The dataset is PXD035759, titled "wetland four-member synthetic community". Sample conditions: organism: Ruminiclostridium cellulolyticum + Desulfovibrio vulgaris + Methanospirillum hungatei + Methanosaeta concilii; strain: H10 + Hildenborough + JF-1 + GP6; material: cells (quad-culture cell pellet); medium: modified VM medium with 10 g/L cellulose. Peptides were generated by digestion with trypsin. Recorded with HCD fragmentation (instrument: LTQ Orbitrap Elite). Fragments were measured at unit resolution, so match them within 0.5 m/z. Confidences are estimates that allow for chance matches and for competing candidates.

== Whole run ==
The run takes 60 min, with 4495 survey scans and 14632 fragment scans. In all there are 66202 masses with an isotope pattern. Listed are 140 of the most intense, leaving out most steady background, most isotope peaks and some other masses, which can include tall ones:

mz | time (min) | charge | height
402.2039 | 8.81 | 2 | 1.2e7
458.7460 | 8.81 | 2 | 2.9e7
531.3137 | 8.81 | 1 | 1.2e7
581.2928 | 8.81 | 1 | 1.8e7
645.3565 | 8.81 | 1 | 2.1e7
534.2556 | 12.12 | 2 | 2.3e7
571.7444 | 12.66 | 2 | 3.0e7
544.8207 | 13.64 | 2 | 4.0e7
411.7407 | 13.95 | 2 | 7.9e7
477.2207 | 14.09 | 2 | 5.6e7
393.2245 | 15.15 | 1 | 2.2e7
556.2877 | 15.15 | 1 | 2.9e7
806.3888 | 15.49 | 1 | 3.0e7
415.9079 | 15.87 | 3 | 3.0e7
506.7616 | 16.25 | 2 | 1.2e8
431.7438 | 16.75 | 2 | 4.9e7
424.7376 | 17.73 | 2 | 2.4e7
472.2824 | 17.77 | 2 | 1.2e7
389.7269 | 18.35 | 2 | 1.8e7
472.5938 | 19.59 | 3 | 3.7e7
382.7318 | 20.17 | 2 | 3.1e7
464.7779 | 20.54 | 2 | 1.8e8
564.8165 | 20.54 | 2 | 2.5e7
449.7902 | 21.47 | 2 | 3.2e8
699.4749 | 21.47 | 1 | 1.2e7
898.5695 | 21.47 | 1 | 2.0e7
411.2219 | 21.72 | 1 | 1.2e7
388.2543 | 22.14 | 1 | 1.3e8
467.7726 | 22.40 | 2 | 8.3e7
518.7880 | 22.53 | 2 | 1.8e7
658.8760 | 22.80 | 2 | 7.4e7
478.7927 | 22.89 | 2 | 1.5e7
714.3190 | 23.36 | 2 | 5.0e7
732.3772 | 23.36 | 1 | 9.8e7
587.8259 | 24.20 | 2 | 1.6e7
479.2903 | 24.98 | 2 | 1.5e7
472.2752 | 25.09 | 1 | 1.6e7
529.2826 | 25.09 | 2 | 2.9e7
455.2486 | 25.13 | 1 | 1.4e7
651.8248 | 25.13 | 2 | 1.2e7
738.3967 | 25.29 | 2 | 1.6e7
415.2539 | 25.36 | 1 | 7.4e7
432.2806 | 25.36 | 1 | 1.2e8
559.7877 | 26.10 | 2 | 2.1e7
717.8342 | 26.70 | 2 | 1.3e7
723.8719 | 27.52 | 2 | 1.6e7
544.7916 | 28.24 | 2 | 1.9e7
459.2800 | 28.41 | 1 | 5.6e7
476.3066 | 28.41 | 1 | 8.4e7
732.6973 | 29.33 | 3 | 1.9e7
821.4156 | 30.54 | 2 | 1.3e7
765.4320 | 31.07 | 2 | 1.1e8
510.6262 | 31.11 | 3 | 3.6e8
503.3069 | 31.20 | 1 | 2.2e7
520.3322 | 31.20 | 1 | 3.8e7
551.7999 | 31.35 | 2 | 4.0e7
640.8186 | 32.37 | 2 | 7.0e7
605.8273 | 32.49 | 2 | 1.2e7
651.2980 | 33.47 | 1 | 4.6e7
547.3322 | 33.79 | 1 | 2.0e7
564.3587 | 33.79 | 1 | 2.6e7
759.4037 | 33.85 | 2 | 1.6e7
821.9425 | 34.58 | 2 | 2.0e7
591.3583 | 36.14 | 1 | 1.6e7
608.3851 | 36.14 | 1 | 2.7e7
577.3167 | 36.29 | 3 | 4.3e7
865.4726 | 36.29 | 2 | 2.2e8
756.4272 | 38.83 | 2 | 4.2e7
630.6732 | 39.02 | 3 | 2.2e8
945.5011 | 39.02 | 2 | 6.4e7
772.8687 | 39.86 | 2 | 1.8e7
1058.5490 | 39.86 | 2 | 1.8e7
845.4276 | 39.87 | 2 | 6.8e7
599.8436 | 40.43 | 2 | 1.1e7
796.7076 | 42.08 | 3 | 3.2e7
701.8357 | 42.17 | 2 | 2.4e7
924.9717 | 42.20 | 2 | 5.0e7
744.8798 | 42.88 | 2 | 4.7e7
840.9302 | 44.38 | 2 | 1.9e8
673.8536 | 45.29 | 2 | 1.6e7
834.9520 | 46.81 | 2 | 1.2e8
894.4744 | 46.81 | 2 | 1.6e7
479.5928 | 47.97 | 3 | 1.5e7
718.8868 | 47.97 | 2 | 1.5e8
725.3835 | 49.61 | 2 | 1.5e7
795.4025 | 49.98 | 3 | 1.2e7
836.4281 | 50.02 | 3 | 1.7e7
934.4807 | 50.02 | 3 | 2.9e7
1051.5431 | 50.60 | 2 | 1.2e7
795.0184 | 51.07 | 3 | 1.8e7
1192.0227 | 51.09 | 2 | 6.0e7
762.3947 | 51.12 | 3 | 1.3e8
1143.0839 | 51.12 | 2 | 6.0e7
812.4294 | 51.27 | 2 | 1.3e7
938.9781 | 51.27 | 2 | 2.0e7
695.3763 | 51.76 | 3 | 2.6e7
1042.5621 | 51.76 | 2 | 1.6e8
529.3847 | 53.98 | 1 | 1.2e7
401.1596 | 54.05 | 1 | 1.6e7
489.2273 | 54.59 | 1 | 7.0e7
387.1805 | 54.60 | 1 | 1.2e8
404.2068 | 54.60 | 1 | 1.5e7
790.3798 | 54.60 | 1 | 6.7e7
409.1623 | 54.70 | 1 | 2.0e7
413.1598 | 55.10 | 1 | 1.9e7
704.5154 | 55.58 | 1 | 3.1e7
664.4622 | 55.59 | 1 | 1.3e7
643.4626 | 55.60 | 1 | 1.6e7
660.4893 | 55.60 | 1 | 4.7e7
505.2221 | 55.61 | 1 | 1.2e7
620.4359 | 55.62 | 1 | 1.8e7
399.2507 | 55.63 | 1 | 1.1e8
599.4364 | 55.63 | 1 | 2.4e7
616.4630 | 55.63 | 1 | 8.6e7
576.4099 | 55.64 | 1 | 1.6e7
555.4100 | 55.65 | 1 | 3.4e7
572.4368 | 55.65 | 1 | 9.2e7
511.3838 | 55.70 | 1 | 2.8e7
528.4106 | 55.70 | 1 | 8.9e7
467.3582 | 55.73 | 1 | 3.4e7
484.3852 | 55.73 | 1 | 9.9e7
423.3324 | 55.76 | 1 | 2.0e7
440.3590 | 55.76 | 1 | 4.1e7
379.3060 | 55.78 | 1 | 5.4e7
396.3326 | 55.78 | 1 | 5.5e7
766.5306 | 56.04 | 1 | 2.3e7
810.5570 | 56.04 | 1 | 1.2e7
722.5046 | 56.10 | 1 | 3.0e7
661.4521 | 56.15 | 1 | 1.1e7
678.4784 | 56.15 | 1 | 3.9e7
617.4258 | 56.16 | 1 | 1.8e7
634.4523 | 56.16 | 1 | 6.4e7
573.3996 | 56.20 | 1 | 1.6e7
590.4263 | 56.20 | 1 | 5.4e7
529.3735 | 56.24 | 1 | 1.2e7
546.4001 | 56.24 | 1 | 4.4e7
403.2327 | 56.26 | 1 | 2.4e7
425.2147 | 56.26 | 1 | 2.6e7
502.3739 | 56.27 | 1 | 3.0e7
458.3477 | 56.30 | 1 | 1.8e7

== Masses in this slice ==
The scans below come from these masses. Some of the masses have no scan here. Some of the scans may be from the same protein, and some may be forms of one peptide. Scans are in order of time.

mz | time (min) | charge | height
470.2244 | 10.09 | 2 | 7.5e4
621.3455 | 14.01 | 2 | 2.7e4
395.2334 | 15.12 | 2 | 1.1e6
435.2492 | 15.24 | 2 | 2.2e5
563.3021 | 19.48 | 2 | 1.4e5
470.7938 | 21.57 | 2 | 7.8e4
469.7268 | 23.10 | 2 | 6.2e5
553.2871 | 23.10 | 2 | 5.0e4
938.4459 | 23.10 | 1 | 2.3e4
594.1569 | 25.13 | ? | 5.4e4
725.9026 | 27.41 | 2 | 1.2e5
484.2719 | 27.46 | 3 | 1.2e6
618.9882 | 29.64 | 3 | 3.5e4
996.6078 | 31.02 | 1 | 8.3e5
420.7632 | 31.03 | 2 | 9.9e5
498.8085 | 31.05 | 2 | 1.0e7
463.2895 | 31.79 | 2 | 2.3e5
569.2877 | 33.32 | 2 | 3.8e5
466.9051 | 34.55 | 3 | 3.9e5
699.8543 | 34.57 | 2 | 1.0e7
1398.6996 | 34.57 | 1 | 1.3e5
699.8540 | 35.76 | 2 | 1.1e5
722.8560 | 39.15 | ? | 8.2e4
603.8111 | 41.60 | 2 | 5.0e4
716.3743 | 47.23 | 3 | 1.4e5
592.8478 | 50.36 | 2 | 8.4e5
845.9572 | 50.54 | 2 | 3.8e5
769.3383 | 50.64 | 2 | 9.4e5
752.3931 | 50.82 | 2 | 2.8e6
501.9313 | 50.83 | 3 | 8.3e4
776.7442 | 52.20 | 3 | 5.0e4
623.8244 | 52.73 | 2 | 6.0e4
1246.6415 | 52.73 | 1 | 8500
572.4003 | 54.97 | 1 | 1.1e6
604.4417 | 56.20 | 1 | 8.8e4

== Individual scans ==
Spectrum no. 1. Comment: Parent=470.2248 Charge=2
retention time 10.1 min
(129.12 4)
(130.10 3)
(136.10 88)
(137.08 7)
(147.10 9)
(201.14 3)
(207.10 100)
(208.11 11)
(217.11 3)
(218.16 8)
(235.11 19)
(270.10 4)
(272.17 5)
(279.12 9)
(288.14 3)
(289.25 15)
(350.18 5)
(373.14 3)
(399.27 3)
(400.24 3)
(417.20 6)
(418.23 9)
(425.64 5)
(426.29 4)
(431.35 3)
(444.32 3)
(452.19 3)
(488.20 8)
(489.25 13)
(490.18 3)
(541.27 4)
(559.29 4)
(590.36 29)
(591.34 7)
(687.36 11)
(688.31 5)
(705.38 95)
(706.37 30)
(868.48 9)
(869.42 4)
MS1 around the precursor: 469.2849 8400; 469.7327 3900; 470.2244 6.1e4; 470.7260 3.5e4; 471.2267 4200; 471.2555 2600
Sequence: AYDTAEAAK (0.99)
Fragment ions: 207.10 is a2; 705.38 is y7; 136.10 is imm Y; 706.37 is y7 M+1; 590.36 is y6; 235.11 is b2; 289.25 is y3; 489.25 is y5; 687.36 is y7-H2O; 147.10 is y1; 868.48 is y8; 418.23 is y4; 218.16 is y2; 591.34 is y6 M+1; 350.18 is b3; 272.17 is y3-NH3; 129.12 is y1-H2O; 869.42 is y8 M+1; 217.11 is b2-H2O; 400.24 is y4-H2O; 490.18 is y5 M+1

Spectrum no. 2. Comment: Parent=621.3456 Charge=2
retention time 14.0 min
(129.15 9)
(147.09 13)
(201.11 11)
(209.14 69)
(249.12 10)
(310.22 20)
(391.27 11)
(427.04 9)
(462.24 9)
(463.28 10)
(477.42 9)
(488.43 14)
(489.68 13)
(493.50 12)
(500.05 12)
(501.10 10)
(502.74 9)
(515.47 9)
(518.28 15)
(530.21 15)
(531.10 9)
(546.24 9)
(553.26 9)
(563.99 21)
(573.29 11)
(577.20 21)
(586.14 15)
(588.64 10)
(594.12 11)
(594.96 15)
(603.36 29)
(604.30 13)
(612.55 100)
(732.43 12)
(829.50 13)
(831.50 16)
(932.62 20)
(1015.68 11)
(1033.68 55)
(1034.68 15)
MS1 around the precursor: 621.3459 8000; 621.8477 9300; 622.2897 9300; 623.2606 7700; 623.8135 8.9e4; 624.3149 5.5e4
Sequence: AHTTVITSNGIK (0.99)
Fragment ions: 612.55 is p-H2O++; 209.14 is b2; 1033.68 is y10; 932.62 is y9; 310.22 is b3; 831.50 is y8; 1034.68 is y10 M+1; 518.28 is y5; 586.14 is y11++; 147.09 is y1; 732.43 is y7; 463.28 is b9++; 129.15 is y1-H2O

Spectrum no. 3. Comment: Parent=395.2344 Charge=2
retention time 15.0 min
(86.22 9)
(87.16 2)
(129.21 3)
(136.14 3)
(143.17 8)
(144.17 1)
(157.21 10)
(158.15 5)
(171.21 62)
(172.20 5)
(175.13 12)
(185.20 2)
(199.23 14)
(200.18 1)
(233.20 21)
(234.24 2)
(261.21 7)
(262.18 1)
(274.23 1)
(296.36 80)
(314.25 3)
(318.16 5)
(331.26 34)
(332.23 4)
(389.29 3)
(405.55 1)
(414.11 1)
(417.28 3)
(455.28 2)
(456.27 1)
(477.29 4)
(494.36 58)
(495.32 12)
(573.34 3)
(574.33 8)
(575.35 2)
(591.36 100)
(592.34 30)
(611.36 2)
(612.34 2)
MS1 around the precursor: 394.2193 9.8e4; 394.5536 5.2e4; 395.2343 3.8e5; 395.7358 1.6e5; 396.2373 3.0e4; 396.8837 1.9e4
Sequence: VVPYGVR (0.99)
Fragment ions: 591.36 is y5; 296.36 is y5++ or b3; 171.21 is a2; 494.36 is y4; 331.26 is y3; 592.34 is y5 M+1; 199.23 is b2; 495.32 is y4 M+1; 175.13 is y1; 157.21 is y1-H2O; 574.33 is y5-NH3; 477.29 is y4-NH3; 314.25 is y3-NH3; 573.34 is y5-H2O; 136.14 is imm Y; 575.35 is y5-NH3 M+1; 274.23 is y2

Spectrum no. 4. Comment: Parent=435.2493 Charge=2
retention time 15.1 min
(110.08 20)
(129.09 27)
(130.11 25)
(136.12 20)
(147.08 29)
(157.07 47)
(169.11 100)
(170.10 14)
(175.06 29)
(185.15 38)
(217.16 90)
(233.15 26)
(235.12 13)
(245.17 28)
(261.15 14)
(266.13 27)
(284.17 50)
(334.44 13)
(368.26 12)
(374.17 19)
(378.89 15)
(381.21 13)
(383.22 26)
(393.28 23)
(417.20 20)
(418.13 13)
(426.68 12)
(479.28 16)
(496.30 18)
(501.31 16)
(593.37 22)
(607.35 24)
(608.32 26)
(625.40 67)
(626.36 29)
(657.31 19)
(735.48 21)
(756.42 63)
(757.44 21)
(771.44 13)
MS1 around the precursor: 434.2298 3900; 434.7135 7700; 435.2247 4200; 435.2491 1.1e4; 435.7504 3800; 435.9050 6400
Sequence: LMEIVHK (0.99)
Fragment ions: 217.16 is a2; 625.40 is y5; 756.42 is y6; 284.17 is y2; 147.08 is y1; 626.36 is y5 M+1; 245.17 is b2; 266.13 is y2-H2O; 129.09 is y1-H2O; 608.32 is y5-NH3; 383.22 is y3; 607.35 is y5-H2O; 757.44 is y6 M+1; 110.08 is imm H; 374.17 is b3; 496.30 is y4; 479.28 is y4-NH3; 378.89 is y6++

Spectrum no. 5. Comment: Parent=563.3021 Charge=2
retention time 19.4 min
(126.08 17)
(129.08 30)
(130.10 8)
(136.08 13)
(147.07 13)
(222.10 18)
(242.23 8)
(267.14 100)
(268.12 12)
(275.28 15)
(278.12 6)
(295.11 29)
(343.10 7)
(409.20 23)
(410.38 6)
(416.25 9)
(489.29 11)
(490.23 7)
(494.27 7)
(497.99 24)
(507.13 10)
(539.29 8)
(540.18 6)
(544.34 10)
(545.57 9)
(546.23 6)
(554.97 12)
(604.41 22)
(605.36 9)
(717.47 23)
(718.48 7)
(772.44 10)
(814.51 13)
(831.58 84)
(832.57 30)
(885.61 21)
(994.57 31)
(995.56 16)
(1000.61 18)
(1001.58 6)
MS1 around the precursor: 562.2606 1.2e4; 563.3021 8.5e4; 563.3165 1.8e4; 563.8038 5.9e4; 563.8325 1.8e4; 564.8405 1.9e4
Sequence: MYNIDTIKK (0.99)
Fragment ions: 267.14 is a2; 831.58 is y7; 994.57 is y8; 129.08 is y1-H2O; 832.57 is y7 M+1; 295.11 is b2; 497.99 is y8++; 409.20 is b3; 717.47 is y6; 604.41 is y5; 995.56 is y8 M+1; 275.28 is y2; 136.08 is imm Y; 814.51 is y7-NH3; 147.07 is y1; 489.29 is y4; 416.25 is y7++; 605.36 is y5 M+1; 718.48 is y6 M+1; 494.27 is a4; 410.38 is b3 M+1; 278.12 is b2-NH3

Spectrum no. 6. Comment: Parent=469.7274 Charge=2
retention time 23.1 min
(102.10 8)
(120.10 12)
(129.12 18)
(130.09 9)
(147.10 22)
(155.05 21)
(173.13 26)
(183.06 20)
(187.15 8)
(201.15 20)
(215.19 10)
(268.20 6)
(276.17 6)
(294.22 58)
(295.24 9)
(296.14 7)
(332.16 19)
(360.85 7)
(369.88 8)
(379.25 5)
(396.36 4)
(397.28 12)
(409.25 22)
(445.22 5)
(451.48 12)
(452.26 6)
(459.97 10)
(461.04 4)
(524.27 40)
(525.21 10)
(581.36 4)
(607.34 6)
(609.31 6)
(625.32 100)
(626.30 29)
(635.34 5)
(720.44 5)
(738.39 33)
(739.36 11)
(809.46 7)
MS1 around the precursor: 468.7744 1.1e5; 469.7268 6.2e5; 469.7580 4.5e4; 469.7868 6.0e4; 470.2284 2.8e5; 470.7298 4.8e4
Sequence: EALTDDFK (0.99)
Fragment ions: 625.32 is y5; 294.22 is y2; 524.27 is y4; 738.39 is y6; 626.30 is y5 M+1; 173.13 is a2; 147.10 is y1; 409.25 is y3; 183.06 is b2-H2O; 201.15 is b2; 129.12 is y1-H2O; 120.10 is imm F; 397.28 is b4-H2O; 739.36 is y6 M+1; 525.21 is y4 M+1; 102.10 is a1; 369.88 is y6++; 360.85 is y6-H2O++; 809.46 is y7; 607.34 is y5-H2O; 276.17 is y2-H2O; 720.44 is y6-H2O; 396.36 is y7-H2O++

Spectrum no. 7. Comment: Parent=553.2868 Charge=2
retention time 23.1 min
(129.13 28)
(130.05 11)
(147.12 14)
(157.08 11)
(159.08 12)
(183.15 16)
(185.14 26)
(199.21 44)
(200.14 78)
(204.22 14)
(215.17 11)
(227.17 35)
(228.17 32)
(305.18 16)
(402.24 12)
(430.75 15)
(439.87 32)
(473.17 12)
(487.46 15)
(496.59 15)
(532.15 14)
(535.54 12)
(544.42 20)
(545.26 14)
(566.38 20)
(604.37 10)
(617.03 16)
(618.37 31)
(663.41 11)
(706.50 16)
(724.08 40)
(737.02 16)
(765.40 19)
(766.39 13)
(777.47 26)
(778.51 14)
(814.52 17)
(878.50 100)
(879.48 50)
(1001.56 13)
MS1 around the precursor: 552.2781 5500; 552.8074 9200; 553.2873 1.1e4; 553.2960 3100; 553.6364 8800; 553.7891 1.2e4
Sequence: NLTNMNITGK (0.99)
Fragment ions: 878.50 is y8; 200.14 is a2; 879.48 is y8 M+1; 439.87 is y8++; 129.13 is y1-H2O; 777.47 is y7; 544.42 is p-H2O++; 305.18 is y3; 487.46 is y9-H2O++; 496.59 is y9++; 147.12 is y1; 204.22 is y2; 778.51 is y7 M+1; 663.41 is y6

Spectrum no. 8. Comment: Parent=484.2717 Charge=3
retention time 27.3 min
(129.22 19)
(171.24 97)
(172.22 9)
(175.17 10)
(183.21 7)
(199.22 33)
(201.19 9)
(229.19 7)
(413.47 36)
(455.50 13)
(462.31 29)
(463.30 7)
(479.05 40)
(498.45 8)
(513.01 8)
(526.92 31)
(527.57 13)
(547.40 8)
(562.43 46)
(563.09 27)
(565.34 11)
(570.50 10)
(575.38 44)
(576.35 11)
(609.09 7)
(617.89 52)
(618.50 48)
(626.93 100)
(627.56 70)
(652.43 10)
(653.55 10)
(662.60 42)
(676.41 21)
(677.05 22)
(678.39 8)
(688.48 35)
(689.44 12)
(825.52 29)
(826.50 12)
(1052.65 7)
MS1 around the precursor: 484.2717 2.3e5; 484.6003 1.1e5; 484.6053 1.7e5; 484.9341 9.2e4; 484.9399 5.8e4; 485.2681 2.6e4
Sequence: VVEAGGLHIIGTER (0.99)
Fragment ions: 626.93 is y12++; 171.24 is a2; 617.89 is y12-H2O++; 562.43 is y11++; 575.38 is y5; 413.47 is y7++; 688.48 is y6; 199.22 is b2; 526.92 is y10++; 825.52 is y7; 462.31 is y4; 676.41 is y13++; 826.50 is y7 M+1; 689.44 is y6 M+1; 565.34 is b12-H2O++; 576.35 is y5 M+1; 175.17 is y1; 498.45 is y9++; 1052.65 is y10; 463.30 is y4 M+1

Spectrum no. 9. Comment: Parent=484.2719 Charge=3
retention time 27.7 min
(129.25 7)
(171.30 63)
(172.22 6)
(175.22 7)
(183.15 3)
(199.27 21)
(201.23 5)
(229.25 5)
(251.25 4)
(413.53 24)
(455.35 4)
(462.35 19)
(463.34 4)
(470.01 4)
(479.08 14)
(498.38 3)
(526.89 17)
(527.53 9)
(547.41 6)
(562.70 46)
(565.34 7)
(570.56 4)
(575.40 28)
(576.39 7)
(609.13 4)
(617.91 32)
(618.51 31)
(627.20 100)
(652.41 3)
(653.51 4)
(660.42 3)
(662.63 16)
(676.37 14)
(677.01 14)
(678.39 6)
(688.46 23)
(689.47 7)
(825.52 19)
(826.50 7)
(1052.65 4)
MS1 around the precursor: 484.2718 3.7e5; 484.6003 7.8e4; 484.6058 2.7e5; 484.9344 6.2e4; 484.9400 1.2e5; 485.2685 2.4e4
Same precursor as scan 8 and at about the same time. The peaks in common include that scan's y7, y7++, y9++, y10, y10++, y11++, y12++ and y13++.
Sequence: VVEAGGLHIIGTER (0.99)
Fragment ions: 627.20 is y12++; 171.30 is a2; 562.70 is y11++; 617.91 is y12-H2O++; 575.40 is y5; 413.53 is y7++; 688.46 is y6; 199.27 is b2; 825.52 is y7; 462.35 is y4; 526.89 is y10++; 676.37 is y13++; 826.50 is y7 M+1; 689.47 is y6 M+1; 576.39 is y5 M+1; 175.22 is y1; 463.34 is y4 M+1; 1052.65 is y10; 470.01 is y8++; 498.38 is y9++

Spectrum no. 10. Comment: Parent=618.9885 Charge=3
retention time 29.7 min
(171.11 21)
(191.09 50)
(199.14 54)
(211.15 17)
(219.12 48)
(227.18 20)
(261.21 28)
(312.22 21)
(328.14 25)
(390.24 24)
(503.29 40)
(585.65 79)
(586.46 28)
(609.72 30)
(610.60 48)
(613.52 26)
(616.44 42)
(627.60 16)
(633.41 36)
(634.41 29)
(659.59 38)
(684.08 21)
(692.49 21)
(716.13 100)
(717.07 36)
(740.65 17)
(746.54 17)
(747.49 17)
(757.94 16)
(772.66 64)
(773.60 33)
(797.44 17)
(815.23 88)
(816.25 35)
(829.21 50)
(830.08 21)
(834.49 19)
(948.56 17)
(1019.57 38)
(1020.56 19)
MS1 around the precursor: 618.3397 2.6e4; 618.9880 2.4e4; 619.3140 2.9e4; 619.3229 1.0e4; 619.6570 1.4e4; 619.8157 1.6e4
Sequence: TPLIISGM(+15.99)GDKSTDLYK (0.90)
Fragment ions: 716.13 is y13++; 585.65 is y16+++; 772.66 is y14++; 199.14 is b2; 829.21 is y15++; 659.59 is y12++ or b13++; 312.22 is b3; 171.11 is a2

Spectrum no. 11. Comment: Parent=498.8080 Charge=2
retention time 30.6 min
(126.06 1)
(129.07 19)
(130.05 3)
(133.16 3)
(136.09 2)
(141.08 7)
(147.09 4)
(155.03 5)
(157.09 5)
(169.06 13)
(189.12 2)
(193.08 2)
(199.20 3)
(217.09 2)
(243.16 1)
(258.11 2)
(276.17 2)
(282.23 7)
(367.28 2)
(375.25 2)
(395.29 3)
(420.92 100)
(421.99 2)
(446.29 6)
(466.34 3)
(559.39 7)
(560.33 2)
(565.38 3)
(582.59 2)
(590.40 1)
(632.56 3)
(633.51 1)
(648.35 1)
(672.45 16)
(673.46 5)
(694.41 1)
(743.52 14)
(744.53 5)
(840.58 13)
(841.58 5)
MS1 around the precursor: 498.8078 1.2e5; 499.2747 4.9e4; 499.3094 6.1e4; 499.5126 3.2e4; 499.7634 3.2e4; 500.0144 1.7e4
Sequence: GVPALIAVEK (0.99)
Fragment ions: 420.92 is y8++; 129.07 is a2 or y1-H2O; 672.45 is y6; 743.52 is y7; 840.58 is y8; 559.39 is y5; 446.29 is y4; 744.53 is y7 M+1; 673.46 is y6 M+1; 157.09 is b2; 841.58 is y8 M+1; 147.09 is y1; 276.17 is y2; 375.25 is y3; 560.33 is y5 M+1

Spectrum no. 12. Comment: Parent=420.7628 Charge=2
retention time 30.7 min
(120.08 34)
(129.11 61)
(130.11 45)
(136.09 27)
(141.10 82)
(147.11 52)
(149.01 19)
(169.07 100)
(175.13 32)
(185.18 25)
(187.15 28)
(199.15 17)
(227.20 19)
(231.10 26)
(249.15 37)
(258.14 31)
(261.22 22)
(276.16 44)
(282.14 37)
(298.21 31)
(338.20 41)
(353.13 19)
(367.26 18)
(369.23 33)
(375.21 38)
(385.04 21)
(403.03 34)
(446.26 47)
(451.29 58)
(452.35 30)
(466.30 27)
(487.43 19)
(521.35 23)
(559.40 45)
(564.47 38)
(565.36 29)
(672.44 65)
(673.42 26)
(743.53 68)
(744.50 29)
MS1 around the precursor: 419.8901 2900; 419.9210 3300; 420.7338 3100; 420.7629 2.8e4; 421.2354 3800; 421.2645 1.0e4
Compared with scan 11, this peptide measures about 156.09 Da lighter. The two peak together, so the shorter may have broken off the longer in the ion source. Shared peaks include that scan's y1, y2, y3, y4, y5, y6 and y7.
Sequence: PALIAVEK (0.99)
Fragment ions: 169.07 is b2; 141.10 is a2; 743.53 is y7; 672.44 is y6; 129.11 is y1-H2O; 147.11 is y1; 446.26 is y4; 559.40 is y5; 276.16 is y2; 375.21 is y3; 282.14 is b3; 744.50 is y7 M+1; 466.30 is b5; 673.42 is y6 M+1; 367.26 is a4

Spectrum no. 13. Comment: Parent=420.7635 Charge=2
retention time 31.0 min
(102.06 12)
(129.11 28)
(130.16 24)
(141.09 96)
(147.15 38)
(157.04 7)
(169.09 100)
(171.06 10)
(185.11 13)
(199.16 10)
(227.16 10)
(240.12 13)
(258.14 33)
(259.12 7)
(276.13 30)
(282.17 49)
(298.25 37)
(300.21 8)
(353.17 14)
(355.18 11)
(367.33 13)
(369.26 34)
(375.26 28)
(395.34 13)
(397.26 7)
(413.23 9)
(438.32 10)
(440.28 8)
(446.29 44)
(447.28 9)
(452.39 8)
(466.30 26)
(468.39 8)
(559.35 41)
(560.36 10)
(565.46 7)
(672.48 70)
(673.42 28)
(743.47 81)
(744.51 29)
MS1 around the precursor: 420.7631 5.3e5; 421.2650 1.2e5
The same precursor as scan 12 and at about the same time. Shared peaks include that scan's b5, y1, y2, y3, y4, y5, y6 and y7.
Sequence: PALIAVEK (0.99)
Fragment ions: 169.09 is b2; 141.09 is a2; 743.47 is y7; 672.48 is y6; 282.17 is b3; 446.29 is y4; 559.35 is y5; 147.15 is y1; 258.14 is y2-H2O; 276.13 is y2; 744.51 is y7 M+1; 129.11 is y1-H2O; 673.42 is y6 M+1; 375.26 is y3; 466.30 is b5; 395.34 is b4; 560.36 is y5 M+1; 438.32 is a5; 447.28 is y4 M+1; 565.46 is b6

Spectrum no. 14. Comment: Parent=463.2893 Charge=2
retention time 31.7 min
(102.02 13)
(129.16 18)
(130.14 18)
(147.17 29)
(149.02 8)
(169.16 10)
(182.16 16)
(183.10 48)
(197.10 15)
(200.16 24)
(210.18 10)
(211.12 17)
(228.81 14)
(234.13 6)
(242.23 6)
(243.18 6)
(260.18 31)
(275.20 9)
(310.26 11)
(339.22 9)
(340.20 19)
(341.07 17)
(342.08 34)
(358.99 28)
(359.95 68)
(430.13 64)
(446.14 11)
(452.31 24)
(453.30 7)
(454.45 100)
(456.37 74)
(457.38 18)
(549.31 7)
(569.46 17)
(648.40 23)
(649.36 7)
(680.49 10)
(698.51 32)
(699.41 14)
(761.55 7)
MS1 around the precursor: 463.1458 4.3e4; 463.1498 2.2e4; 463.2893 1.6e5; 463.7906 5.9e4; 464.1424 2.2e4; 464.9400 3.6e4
Sequence: QVELPVLK (0.99)
Fragment ions: 454.45 is p-H2O++; 456.37 is y4; 698.51 is y6; 260.18 is y2; 147.17 is y1; 200.16 is a2; 452.31 is b4-H2O; 648.40 is b6-H2O; 340.20 is b3-NH3; 457.38 is y4 M+1; 129.16 is y1-H2O; 569.46 is y5; 211.12 is b2-NH3; 228.81 is y4++; 699.41 is y6 M+1; 680.49 is y6-H2O; 210.18 is b2-H2O; 339.22 is b3-H2O; 761.55 is b7-H2O; 549.31 is b5-H2O; 242.23 is y2-H2O

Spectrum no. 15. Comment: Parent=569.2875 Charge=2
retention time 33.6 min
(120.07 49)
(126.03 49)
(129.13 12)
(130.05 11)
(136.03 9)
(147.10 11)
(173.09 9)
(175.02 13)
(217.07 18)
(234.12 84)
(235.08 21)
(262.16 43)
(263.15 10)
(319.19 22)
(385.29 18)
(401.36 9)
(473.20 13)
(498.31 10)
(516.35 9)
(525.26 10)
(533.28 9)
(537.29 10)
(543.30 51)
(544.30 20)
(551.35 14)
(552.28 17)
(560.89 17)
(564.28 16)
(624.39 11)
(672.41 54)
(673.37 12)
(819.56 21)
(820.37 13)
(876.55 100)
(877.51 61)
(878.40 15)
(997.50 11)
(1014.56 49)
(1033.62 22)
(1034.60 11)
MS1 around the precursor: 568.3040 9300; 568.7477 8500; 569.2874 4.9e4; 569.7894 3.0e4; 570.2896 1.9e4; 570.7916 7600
Sequence: NFGFEGTPIR (0.99)
Fragment ions: 876.55 is y8; 234.12 is a2; 877.51 is y8 M+1; 672.41 is y6; 543.30 is y5; 120.07 is imm F; 262.16 is b2; 319.19 is b3; 819.56 is y7; 544.30 is y5 M+1; 385.29 is y3; 175.02 is y1; 820.37 is y7 M+1; 673.37 is y6 M+1; 401.36 is y7-H2O++

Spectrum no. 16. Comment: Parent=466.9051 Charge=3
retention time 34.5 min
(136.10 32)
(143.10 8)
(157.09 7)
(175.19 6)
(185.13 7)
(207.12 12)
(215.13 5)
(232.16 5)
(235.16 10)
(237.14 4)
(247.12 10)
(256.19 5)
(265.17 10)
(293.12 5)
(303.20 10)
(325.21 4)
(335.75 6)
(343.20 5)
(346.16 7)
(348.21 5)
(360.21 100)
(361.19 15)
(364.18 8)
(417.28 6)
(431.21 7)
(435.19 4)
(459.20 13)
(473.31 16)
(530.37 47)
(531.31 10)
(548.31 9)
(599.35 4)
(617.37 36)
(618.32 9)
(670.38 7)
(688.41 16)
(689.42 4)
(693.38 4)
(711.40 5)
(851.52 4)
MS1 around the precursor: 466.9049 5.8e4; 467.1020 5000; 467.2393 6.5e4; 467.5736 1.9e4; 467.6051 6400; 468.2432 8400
Sequence: EYALAYASGIGAGR (0.99)
Fragment ions: 360.21 is y4; 530.37 is y6; 617.37 is y7; 136.10 is imm Y; 473.31 is y5; 688.41 is y8; 361.19 is y4 M+1; 459.20 is b4-H2O; 531.31 is y6 M+1; 265.17 is a2; 303.20 is y3; 618.32 is y7 M+1; 548.31 is b5; 364.18 is b3; 157.09 is y1-H2O; 346.16 is b3-H2O; 670.38 is y8-H2O; 175.19 is y1; 417.28 is y9-H2O++; 335.75 is y8-H2O++; 232.16 is y2; 343.20 is y4-NH3; 711.40 is b6; 215.13 is y2-NH3; 293.12 is b2; 693.38 is b6-H2O; 689.42 is y8 M+1; 435.19 is b8++; 599.35 is y7-H2O; 237.14 is y5++

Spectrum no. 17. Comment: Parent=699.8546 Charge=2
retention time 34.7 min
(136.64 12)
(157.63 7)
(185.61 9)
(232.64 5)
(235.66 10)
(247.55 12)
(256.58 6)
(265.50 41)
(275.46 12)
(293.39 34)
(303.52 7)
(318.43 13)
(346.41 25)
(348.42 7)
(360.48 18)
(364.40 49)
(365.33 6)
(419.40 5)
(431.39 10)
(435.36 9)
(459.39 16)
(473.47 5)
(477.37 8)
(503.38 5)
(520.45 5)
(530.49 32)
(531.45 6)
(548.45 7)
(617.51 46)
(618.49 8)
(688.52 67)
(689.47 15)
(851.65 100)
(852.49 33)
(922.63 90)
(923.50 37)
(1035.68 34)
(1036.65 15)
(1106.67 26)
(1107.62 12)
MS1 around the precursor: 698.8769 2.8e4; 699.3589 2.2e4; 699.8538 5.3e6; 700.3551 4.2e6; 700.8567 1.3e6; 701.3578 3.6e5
The same neutral mass as scan 16, in a different charge state and at about the same time. The peaks in common include that scan's b3, b5, y3, y4, y5, y6, y7 and y8.
Sequence: EYALAYASGIGAGR (0.99)
Fragment ions: 851.65 is y9; 922.63 is y10; 688.52 is y8; 364.40 is b3; 617.51 is y7; 923.50 is y10 M+1; 293.39 is b2; 1035.68 is y11; 852.49 is y9 M+1; 530.49 is y6; 1106.67 is y12; 346.41 is b3-H2O; 360.48 is y4; 459.39 is b4-H2O; 689.47 is y8 M+1; 1036.65 is y11 M+1; 1107.62 is y12 M+1; 618.49 is y7 M+1; 477.37 is b4; 303.52 is y3; 548.45 is b5; 365.33 is b3 M+1; 473.47 is y5; 520.45 is a5

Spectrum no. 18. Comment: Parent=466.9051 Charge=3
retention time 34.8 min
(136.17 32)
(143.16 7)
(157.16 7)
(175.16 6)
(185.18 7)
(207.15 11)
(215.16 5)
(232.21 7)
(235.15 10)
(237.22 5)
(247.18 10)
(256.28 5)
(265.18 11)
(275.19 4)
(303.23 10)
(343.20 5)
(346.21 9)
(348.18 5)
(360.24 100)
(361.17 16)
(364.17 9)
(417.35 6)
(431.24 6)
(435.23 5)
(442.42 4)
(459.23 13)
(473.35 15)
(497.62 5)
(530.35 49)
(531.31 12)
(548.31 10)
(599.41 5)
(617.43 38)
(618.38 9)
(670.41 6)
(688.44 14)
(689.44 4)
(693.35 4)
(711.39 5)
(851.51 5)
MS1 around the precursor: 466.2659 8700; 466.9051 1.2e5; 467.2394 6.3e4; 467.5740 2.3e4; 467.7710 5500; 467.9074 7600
Same precursor as scan 16 and at about the same time. The peaks in common include scan 16's y2, y3, y4, y5, y5++, y6, y7 and y8.
Sequence: EYALAYASGIGAGR (0.99)
Fragment ions: 360.24 is y4; 530.35 is y6; 617.43 is y7; 136.17 is imm Y; 361.17 is y4 M+1; 473.35 is y5; 688.44 is y8; 459.23 is b4-H2O; 531.31 is y6 M+1; 265.18 is a2; 303.23 is y3; 548.31 is b5; 618.38 is y7 M+1; 364.17 is b3; 346.21 is b3-H2O; 157.16 is y1-H2O; 232.21 is y2; 417.35 is y9-H2O++; 670.41 is y8-H2O; 175.16 is y1; 237.22 is y5++; 343.20 is y4-NH3; 711.39 is b6; 599.41 is y7-H2O; 215.16 is y2-NH3; 435.23 is b8++; 851.51 is y9; 275.19 is b2-H2O; 689.44 is y8 M+1; 693.35 is b6-H2O

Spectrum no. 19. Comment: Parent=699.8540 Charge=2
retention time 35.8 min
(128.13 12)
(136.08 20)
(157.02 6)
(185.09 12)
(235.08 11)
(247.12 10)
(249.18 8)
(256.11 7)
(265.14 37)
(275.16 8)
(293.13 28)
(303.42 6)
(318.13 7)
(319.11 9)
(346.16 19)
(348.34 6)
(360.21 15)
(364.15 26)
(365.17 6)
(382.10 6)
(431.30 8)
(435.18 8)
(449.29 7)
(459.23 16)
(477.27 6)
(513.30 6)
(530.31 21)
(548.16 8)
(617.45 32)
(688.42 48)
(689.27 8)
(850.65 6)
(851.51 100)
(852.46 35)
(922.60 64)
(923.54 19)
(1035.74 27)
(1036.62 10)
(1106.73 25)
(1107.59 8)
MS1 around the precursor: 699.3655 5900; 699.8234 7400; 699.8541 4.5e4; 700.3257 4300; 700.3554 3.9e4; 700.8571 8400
The same neutral mass as scan 16, in a different charge state. Shared peaks include scan 16's b2, b3, y3, y4, y7 and y8.
Sequence: EYALAYASGIGAGR (0.99)
Fragment ions: 851.51 is y9; 922.60 is y10; 688.42 is y8; 265.14 is a2; 852.46 is y9 M+1; 617.45 is y7; 293.13 is b2; 1035.74 is y11; 364.15 is b3; 1106.73 is y12; 530.31 is y6 or b5-H2O; 136.08 is imm Y; 923.54 is y10 M+1; 346.16 is b3-H2O; 459.23 is b4-H2O; 360.21 is y4; 1036.62 is y11 M+1; 275.16 is b2-H2O; 1107.59 is y12 M+1; 689.27 is y8 M+1; 449.29 is a4; 365.17 is b3 M+1; 157.02 is y1-H2O; 477.27 is b4; 513.30 is y6-NH3; 303.42 is y3

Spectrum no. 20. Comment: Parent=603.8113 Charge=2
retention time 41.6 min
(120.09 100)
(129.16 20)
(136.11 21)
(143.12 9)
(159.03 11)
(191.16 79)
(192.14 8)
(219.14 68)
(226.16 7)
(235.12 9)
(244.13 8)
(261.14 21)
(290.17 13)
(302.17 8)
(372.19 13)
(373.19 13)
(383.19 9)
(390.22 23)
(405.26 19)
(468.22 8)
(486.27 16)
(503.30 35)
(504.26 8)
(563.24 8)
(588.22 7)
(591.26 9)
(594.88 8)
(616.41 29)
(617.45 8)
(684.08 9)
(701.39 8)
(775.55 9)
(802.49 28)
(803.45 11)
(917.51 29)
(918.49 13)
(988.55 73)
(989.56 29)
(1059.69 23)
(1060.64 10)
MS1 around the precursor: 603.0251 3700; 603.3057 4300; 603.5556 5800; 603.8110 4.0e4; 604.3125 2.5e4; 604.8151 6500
Sequence: FAAN(+0.98)WIIENK (0.99)
Fragment ions: 191.16 is a2; 988.55 is y8; 219.14 is b2; 503.30 is y4; 616.41 is y5; 989.56 is y8 M+1; 917.51 is y7; 802.49 is y6; 390.22 is y3; 1059.69 is y9; 261.14 is y2; 129.16 is y1-H2O; 405.26 is b4; 486.27 is y4-NH3; 373.19 is y3-NH3; 290.17 is b3; 918.49 is y7 M+1; 372.19 is y3-H2O; 159.03 is imm W; 803.45 is y6 M+1; 591.26 is b5; 617.45 is y5 M+1; 594.88 is p-H2O++; 504.26 is y4 M+1; 244.13 is y2-NH3

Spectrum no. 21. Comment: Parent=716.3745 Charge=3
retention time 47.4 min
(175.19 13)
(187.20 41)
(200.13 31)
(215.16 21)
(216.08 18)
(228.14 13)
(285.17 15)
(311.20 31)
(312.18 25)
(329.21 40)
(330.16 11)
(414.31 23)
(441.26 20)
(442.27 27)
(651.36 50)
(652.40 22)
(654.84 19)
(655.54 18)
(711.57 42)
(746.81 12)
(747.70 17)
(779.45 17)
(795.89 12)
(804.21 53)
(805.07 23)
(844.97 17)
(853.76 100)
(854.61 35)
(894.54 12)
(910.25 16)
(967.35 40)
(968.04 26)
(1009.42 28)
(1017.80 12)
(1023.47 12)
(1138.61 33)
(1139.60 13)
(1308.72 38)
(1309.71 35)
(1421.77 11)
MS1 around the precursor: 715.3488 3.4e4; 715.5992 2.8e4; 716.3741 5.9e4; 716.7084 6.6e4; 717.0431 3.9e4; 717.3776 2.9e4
Sequence: LTNIVNALGLEDDQPIEHR (0.99)
Fragment ions: 853.76 is y15++ or b16++; 804.21 is y14++; 651.36 is y5; 711.57 is y12++; 187.20 is a2; 329.21 is b3; 967.35 is y17++; 1308.72 is y11; 1309.71 is y11 M+1; 1138.61 is b11 or y9; 311.20 is b3-H2O; 1009.42 is y8; 442.27 is b4; 414.31 is a4; 652.40 is y5 M+1; 215.16 is b2; 441.26 is y3; 654.84 is y11++; 779.45 is y6; 910.25 is y16++; 175.19 is y1; 894.54 is y7; 746.81 is y13++; 1017.80 is y18++; 1421.77 is y12

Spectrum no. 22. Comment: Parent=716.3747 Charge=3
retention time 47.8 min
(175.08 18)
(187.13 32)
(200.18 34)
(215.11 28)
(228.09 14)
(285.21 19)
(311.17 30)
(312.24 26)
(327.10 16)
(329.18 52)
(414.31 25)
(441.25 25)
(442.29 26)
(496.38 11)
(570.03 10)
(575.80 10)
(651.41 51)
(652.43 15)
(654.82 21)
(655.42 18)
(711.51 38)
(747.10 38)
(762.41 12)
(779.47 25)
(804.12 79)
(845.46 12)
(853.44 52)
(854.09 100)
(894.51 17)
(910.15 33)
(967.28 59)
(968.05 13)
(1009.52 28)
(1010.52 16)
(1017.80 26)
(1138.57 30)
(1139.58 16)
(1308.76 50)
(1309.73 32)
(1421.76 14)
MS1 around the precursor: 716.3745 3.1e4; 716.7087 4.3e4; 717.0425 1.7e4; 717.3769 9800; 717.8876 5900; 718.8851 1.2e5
Same precursor as scan 21 and at about the same time. Recurring here: that scan's y11++, y12, y12++, y13++, y14++, y16++, y17++ and y18++.
Sequence: LTNIVNALGLEDDQPIEHR (0.99)
Fragment ions: 854.09 is b16++; 804.12 is y14++; 967.28 is y17++; 853.44 is y15++; 329.18 is b3; 651.41 is y5; 1308.76 is y11; 711.51 is y12++; 747.10 is y13++; 910.15 is y16++; 187.13 is a2; 1309.73 is y11 M+1; 311.17 is b3-H2O; 1138.57 is y9; 215.11 is b2; 1009.52 is y8; 1017.80 is y18++; 442.29 is b4; 779.47 is y6; 441.25 is y3; 414.31 is a4; 654.82 is y11++; 655.42 is b6; 175.08 is y1; 894.51 is y7; 1139.58 is y9 M+1; 1010.52 is y8 M+1; 652.43 is y5 M+1; 1421.76 is y12; 762.41 is y6-NH3; 570.03 is b11++ or y9++

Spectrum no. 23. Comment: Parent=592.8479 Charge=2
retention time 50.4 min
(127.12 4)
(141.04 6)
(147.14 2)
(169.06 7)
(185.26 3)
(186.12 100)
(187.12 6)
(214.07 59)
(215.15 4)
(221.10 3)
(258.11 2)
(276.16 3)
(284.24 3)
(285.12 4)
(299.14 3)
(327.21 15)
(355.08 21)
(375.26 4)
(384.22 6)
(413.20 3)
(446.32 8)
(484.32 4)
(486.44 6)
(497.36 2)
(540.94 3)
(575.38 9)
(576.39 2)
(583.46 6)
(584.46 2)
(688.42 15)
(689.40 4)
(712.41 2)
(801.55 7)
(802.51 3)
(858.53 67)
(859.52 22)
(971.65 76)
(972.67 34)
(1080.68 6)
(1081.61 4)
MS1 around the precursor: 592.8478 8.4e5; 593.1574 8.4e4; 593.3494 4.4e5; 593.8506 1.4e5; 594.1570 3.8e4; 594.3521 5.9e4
Sequence: NVIGLLEAVEK (0.99)
Fragment ions: 186.12 is a2; 971.65 is y9; 858.53 is y8; 214.07 is b2; 972.67 is y9 M+1; 859.52 is y8 M+1; 688.42 is y6; 327.21 is b3; 575.38 is y5; 446.32 is y4; 801.55 is y7; 486.44 is y9++; 384.22 is b4; 375.26 is y3; 689.40 is y6 M+1; 276.16 is y2; 802.51 is y7 M+1; 147.14 is y1; 258.11 is y2-H2O; 497.36 is b5; 576.39 is y5 M+1

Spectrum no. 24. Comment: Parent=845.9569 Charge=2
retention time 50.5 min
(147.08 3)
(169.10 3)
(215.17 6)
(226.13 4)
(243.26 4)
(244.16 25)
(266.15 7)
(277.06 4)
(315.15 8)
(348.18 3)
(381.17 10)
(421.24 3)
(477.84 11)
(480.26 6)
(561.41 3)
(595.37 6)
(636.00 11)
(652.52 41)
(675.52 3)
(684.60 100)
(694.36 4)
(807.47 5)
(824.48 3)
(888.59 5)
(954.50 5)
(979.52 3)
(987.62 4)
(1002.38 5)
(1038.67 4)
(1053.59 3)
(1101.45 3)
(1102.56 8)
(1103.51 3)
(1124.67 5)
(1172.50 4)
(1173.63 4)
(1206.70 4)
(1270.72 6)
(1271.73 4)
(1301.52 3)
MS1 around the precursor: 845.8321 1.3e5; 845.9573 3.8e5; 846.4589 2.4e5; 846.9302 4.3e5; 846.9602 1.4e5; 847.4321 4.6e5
Sequence: (-17.03)-QIVPPADVDVIM(+15.99)VAPK (0.99)
Fragment ions: 684.60 is y13++; 244.16 is y2; 636.00 is y12++; 1102.56 is y10; 315.15 is y3; 1270.72 is y12; 888.59 is y8; 226.13 is y2-H2O; 987.62 is y9; 1173.63 is y11; 1271.73 is y12 M+1; 1103.51 is y10 M+1; 421.24 is b4; 147.08 is y1

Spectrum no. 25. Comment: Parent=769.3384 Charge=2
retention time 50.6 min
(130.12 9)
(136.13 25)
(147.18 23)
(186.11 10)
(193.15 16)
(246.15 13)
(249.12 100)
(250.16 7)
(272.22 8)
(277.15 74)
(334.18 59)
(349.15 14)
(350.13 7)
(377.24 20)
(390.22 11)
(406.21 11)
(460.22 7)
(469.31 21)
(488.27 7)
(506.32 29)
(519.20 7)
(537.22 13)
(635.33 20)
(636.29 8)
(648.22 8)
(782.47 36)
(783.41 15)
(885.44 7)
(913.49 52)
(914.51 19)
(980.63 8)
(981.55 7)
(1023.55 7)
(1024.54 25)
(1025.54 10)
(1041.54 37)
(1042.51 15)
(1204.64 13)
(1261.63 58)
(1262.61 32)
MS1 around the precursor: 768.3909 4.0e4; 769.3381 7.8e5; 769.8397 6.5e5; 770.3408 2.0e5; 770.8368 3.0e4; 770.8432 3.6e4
Sequence: FEGYQMFEEMVK (0.99)
Fragment ions: 249.12 is a2; 277.15 is b2; 334.18 is b3; 1261.63 is y10; 913.49 is y7; 1041.54 is y8; 782.47 is y6; 1262.61 is y10 M+1; 506.32 is y4; 1024.54 is y8-NH3; 136.13 is imm Y; 147.18 is y1; 469.31 is a4; 635.33 is y5; 377.24 is y3; 914.51 is y7 M+1; 783.41 is y6 M+1; 1042.51 is y8 M+1; 246.15 is y2; 1204.64 is y9; 1025.54 is y8-NH3 M+1; 130.12 is y1-NH3; 636.29 is y5 M+1; 488.27 is y4-H2O; 885.44 is b7-H2O; 1023.55 is y8-H2O

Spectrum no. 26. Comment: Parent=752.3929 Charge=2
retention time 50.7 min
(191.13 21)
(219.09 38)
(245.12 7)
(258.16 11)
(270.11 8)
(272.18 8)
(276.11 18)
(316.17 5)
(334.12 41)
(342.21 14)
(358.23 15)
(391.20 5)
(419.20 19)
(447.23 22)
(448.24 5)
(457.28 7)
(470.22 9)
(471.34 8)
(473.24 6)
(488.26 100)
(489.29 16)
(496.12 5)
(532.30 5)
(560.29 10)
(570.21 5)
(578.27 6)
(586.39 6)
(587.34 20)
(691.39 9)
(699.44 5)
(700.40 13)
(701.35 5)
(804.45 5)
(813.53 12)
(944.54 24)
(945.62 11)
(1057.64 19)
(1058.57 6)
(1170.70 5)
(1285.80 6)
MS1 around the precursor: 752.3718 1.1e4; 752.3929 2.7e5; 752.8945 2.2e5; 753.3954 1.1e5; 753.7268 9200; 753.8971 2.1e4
Sequence: M(+15.99)ADIIMILVPDEK (0.99)
Fragment ions: 488.26 is y4; 334.12 is b3; 219.09 is b2; 944.54 is y8; 447.23 is b4; 191.13 is a2; 587.34 is y5; 1057.64 is y9; 419.20 is a4; 276.11 is y2; 489.29 is y4 M+1; 700.40 is y6; 813.53 is y7; 945.62 is y8 M+1; 258.16 is y2-H2O; 560.29 is b5; 691.39 is b6; 470.22 is y4-H2O; 1285.80 is y11; 1058.57 is y9 M+1; 473.24 is y8++; 448.24 is b4 M+1; 804.45 is b7; 316.17 is b3-H2O; 532.30 is a5; 1170.70 is y10; 391.20 is y3; 701.35 is y6 M+1; 570.21 is y5-NH3

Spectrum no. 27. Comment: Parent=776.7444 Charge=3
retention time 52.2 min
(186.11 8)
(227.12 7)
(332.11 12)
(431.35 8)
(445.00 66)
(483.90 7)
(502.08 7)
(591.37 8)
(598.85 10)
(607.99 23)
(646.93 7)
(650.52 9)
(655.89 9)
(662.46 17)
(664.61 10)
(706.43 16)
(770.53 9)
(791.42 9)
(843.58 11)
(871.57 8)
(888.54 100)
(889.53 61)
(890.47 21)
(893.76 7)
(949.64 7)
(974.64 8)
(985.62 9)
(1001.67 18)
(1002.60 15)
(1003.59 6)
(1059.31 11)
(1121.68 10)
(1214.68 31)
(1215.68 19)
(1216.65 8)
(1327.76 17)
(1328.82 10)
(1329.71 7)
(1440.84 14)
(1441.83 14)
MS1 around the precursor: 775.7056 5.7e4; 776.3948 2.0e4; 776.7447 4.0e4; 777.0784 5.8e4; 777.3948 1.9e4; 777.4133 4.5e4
Sequence: ERLANGETLDDILPEAFAVVR (0.90)
Fragment ions: 888.54 is y8; 445.00 is y8++; 889.53 is y8 M+1; 1214.68 is b11; 607.99 is b11++; 1215.68 is b11 M+1; 1001.67 is y9; 1327.76 is b12; 662.46 is y6; 1441.83 is b13 M+1; 1440.84 is b13; 332.11 is y6++; 843.58 is a8; 1328.82 is b12 M+1; 664.61 is b12++; 598.85 is b11-H2O++; 791.42 is y7; 770.53 is b7; 871.57 is b8 or y8-NH3; 591.37 is y5; 483.90 is b9-H2O++

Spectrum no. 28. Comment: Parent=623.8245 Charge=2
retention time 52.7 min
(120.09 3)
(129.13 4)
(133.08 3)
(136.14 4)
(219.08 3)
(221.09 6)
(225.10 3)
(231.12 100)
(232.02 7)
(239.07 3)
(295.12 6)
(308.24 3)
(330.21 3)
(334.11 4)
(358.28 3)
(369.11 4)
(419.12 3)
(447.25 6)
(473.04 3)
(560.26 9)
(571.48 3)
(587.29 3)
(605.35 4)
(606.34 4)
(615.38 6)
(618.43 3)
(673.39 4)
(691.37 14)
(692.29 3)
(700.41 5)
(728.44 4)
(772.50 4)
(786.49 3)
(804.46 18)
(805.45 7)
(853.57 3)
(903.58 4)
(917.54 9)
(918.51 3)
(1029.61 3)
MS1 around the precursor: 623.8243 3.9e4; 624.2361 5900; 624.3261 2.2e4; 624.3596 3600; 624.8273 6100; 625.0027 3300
Against scan 26, this peptide measures about 257.14 Da lighter. Recurring here: that scan's b2, b3, b4, b5, b6 and b7. Shifted by that mass: scan 26's y4 to 231.12 (y2 here), y5 to 330.21 (y3 here).
Sequence: M(+15.99)ADIIMILVPD (0.99)
Fragment ions: 231.12 is y2; 804.46 is b7; 691.37 is b6; 917.54 is b8; 560.26 is b5; 805.45 is b7 M+1; 447.25 is b4; 334.11 is b3; 673.39 is b6-H2O; 692.29 is b6 M+1; 330.21 is y3; 786.49 is b7-H2O; 918.51 is b8 M+1; 219.08 is b2; 120.09 is a1

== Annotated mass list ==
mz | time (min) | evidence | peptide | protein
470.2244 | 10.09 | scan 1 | AYDTAEAAK | ilvC
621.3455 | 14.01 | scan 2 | AHTTVITSNGIK | secA
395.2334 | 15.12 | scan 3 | VVPYGVR | glyA
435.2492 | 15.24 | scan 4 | LMEIVHK | secA
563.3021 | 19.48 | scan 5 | MYNIDTIKK | glyA
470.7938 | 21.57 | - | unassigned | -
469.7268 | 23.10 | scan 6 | EALTDDFK | glyA
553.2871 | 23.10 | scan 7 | NLTNMNITGK | glyA
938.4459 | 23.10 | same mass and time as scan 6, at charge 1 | EALTDDFK | glyA
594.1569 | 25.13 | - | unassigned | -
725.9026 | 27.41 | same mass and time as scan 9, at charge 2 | VVEAGGLHIIGTER | secA
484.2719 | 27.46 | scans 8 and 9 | VVEAGGLHIIGTER | secA
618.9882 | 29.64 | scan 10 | TPLIISGM(+15.99)GDKSTDLYK | secA
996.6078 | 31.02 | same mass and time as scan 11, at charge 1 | GVPALIAVEK | ilvC
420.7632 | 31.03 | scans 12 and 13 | PALIAVEK | ilvC
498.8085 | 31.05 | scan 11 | GVPALIAVEK | ilvC
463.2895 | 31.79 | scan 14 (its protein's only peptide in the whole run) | QVELPVLK | ABC transporter related (B8I5E8) (rests on one peptide)
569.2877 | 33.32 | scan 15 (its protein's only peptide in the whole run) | NFGFEGTPIR | der (rests on one peptide)
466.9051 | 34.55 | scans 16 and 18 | EYALAYASGIGAGR | ilvC
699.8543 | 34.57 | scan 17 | EYALAYASGIGAGR | ilvC
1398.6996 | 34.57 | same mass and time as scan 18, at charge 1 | EYALAYASGIGAGR | ilvC
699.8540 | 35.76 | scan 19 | EYALAYASGIGAGR | ilvC
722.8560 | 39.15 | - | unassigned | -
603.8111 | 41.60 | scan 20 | FAAN(+0.98)WIIENK | ilvC
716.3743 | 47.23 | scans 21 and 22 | LTNIVNALGLEDDQPIEHR | secA
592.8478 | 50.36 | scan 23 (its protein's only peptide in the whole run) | NVIGLLEAVEK | Uncharacterized protein (B8I224) (rests on one peptide)
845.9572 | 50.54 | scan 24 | (-17.03)-QIVPPADVDVIM(+15.99)VAPK | ilvC
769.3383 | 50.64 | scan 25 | FEGYQMFEEMVK | secA
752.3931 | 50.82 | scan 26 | M(+15.99)ADIIMILVPDEK | ilvC
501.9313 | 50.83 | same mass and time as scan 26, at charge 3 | M(+15.99)ADIIMILVPDEK | ilvC
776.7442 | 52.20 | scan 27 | ERLANGETLDDILPEAFAVVR | secA
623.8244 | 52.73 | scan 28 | M(+15.99)ADIIMILVPD | ilvC
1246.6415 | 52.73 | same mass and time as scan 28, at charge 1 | M(+15.99)ADIIMILVPD | ilvC
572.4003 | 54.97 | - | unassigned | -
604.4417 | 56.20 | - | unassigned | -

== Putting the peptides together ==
- Scans 1, 11, 12, 13, 16, 17, 18, 19, 20, 24, 26 and 28: 8 peptides of Ketol-acid reductoisomerase (NADP(+)) (ilvC, B8I1T8). These scans cover residues 64-85, 116-131, 146-155, 163-176 and 287-296 of its 331 residues.
- Scans 2, 4, 8, 9, 10, 21, 22, 25 and 27: 7 peptides of Protein translocase subunit SecA (secA, B8I1Y5). These scans cover residues 52-72, 221-237, 274-285, 574-587, 629-647, 765-771 and 831-842 of its 912 residues.
- Scans 3, 5, 6 and 7: 4 peptides of Serine hydroxymethyltransferase (glyA, B8I2N8). These scans cover residues 1-9, 141-147, 275-282 and 319-328 of its 412 residues.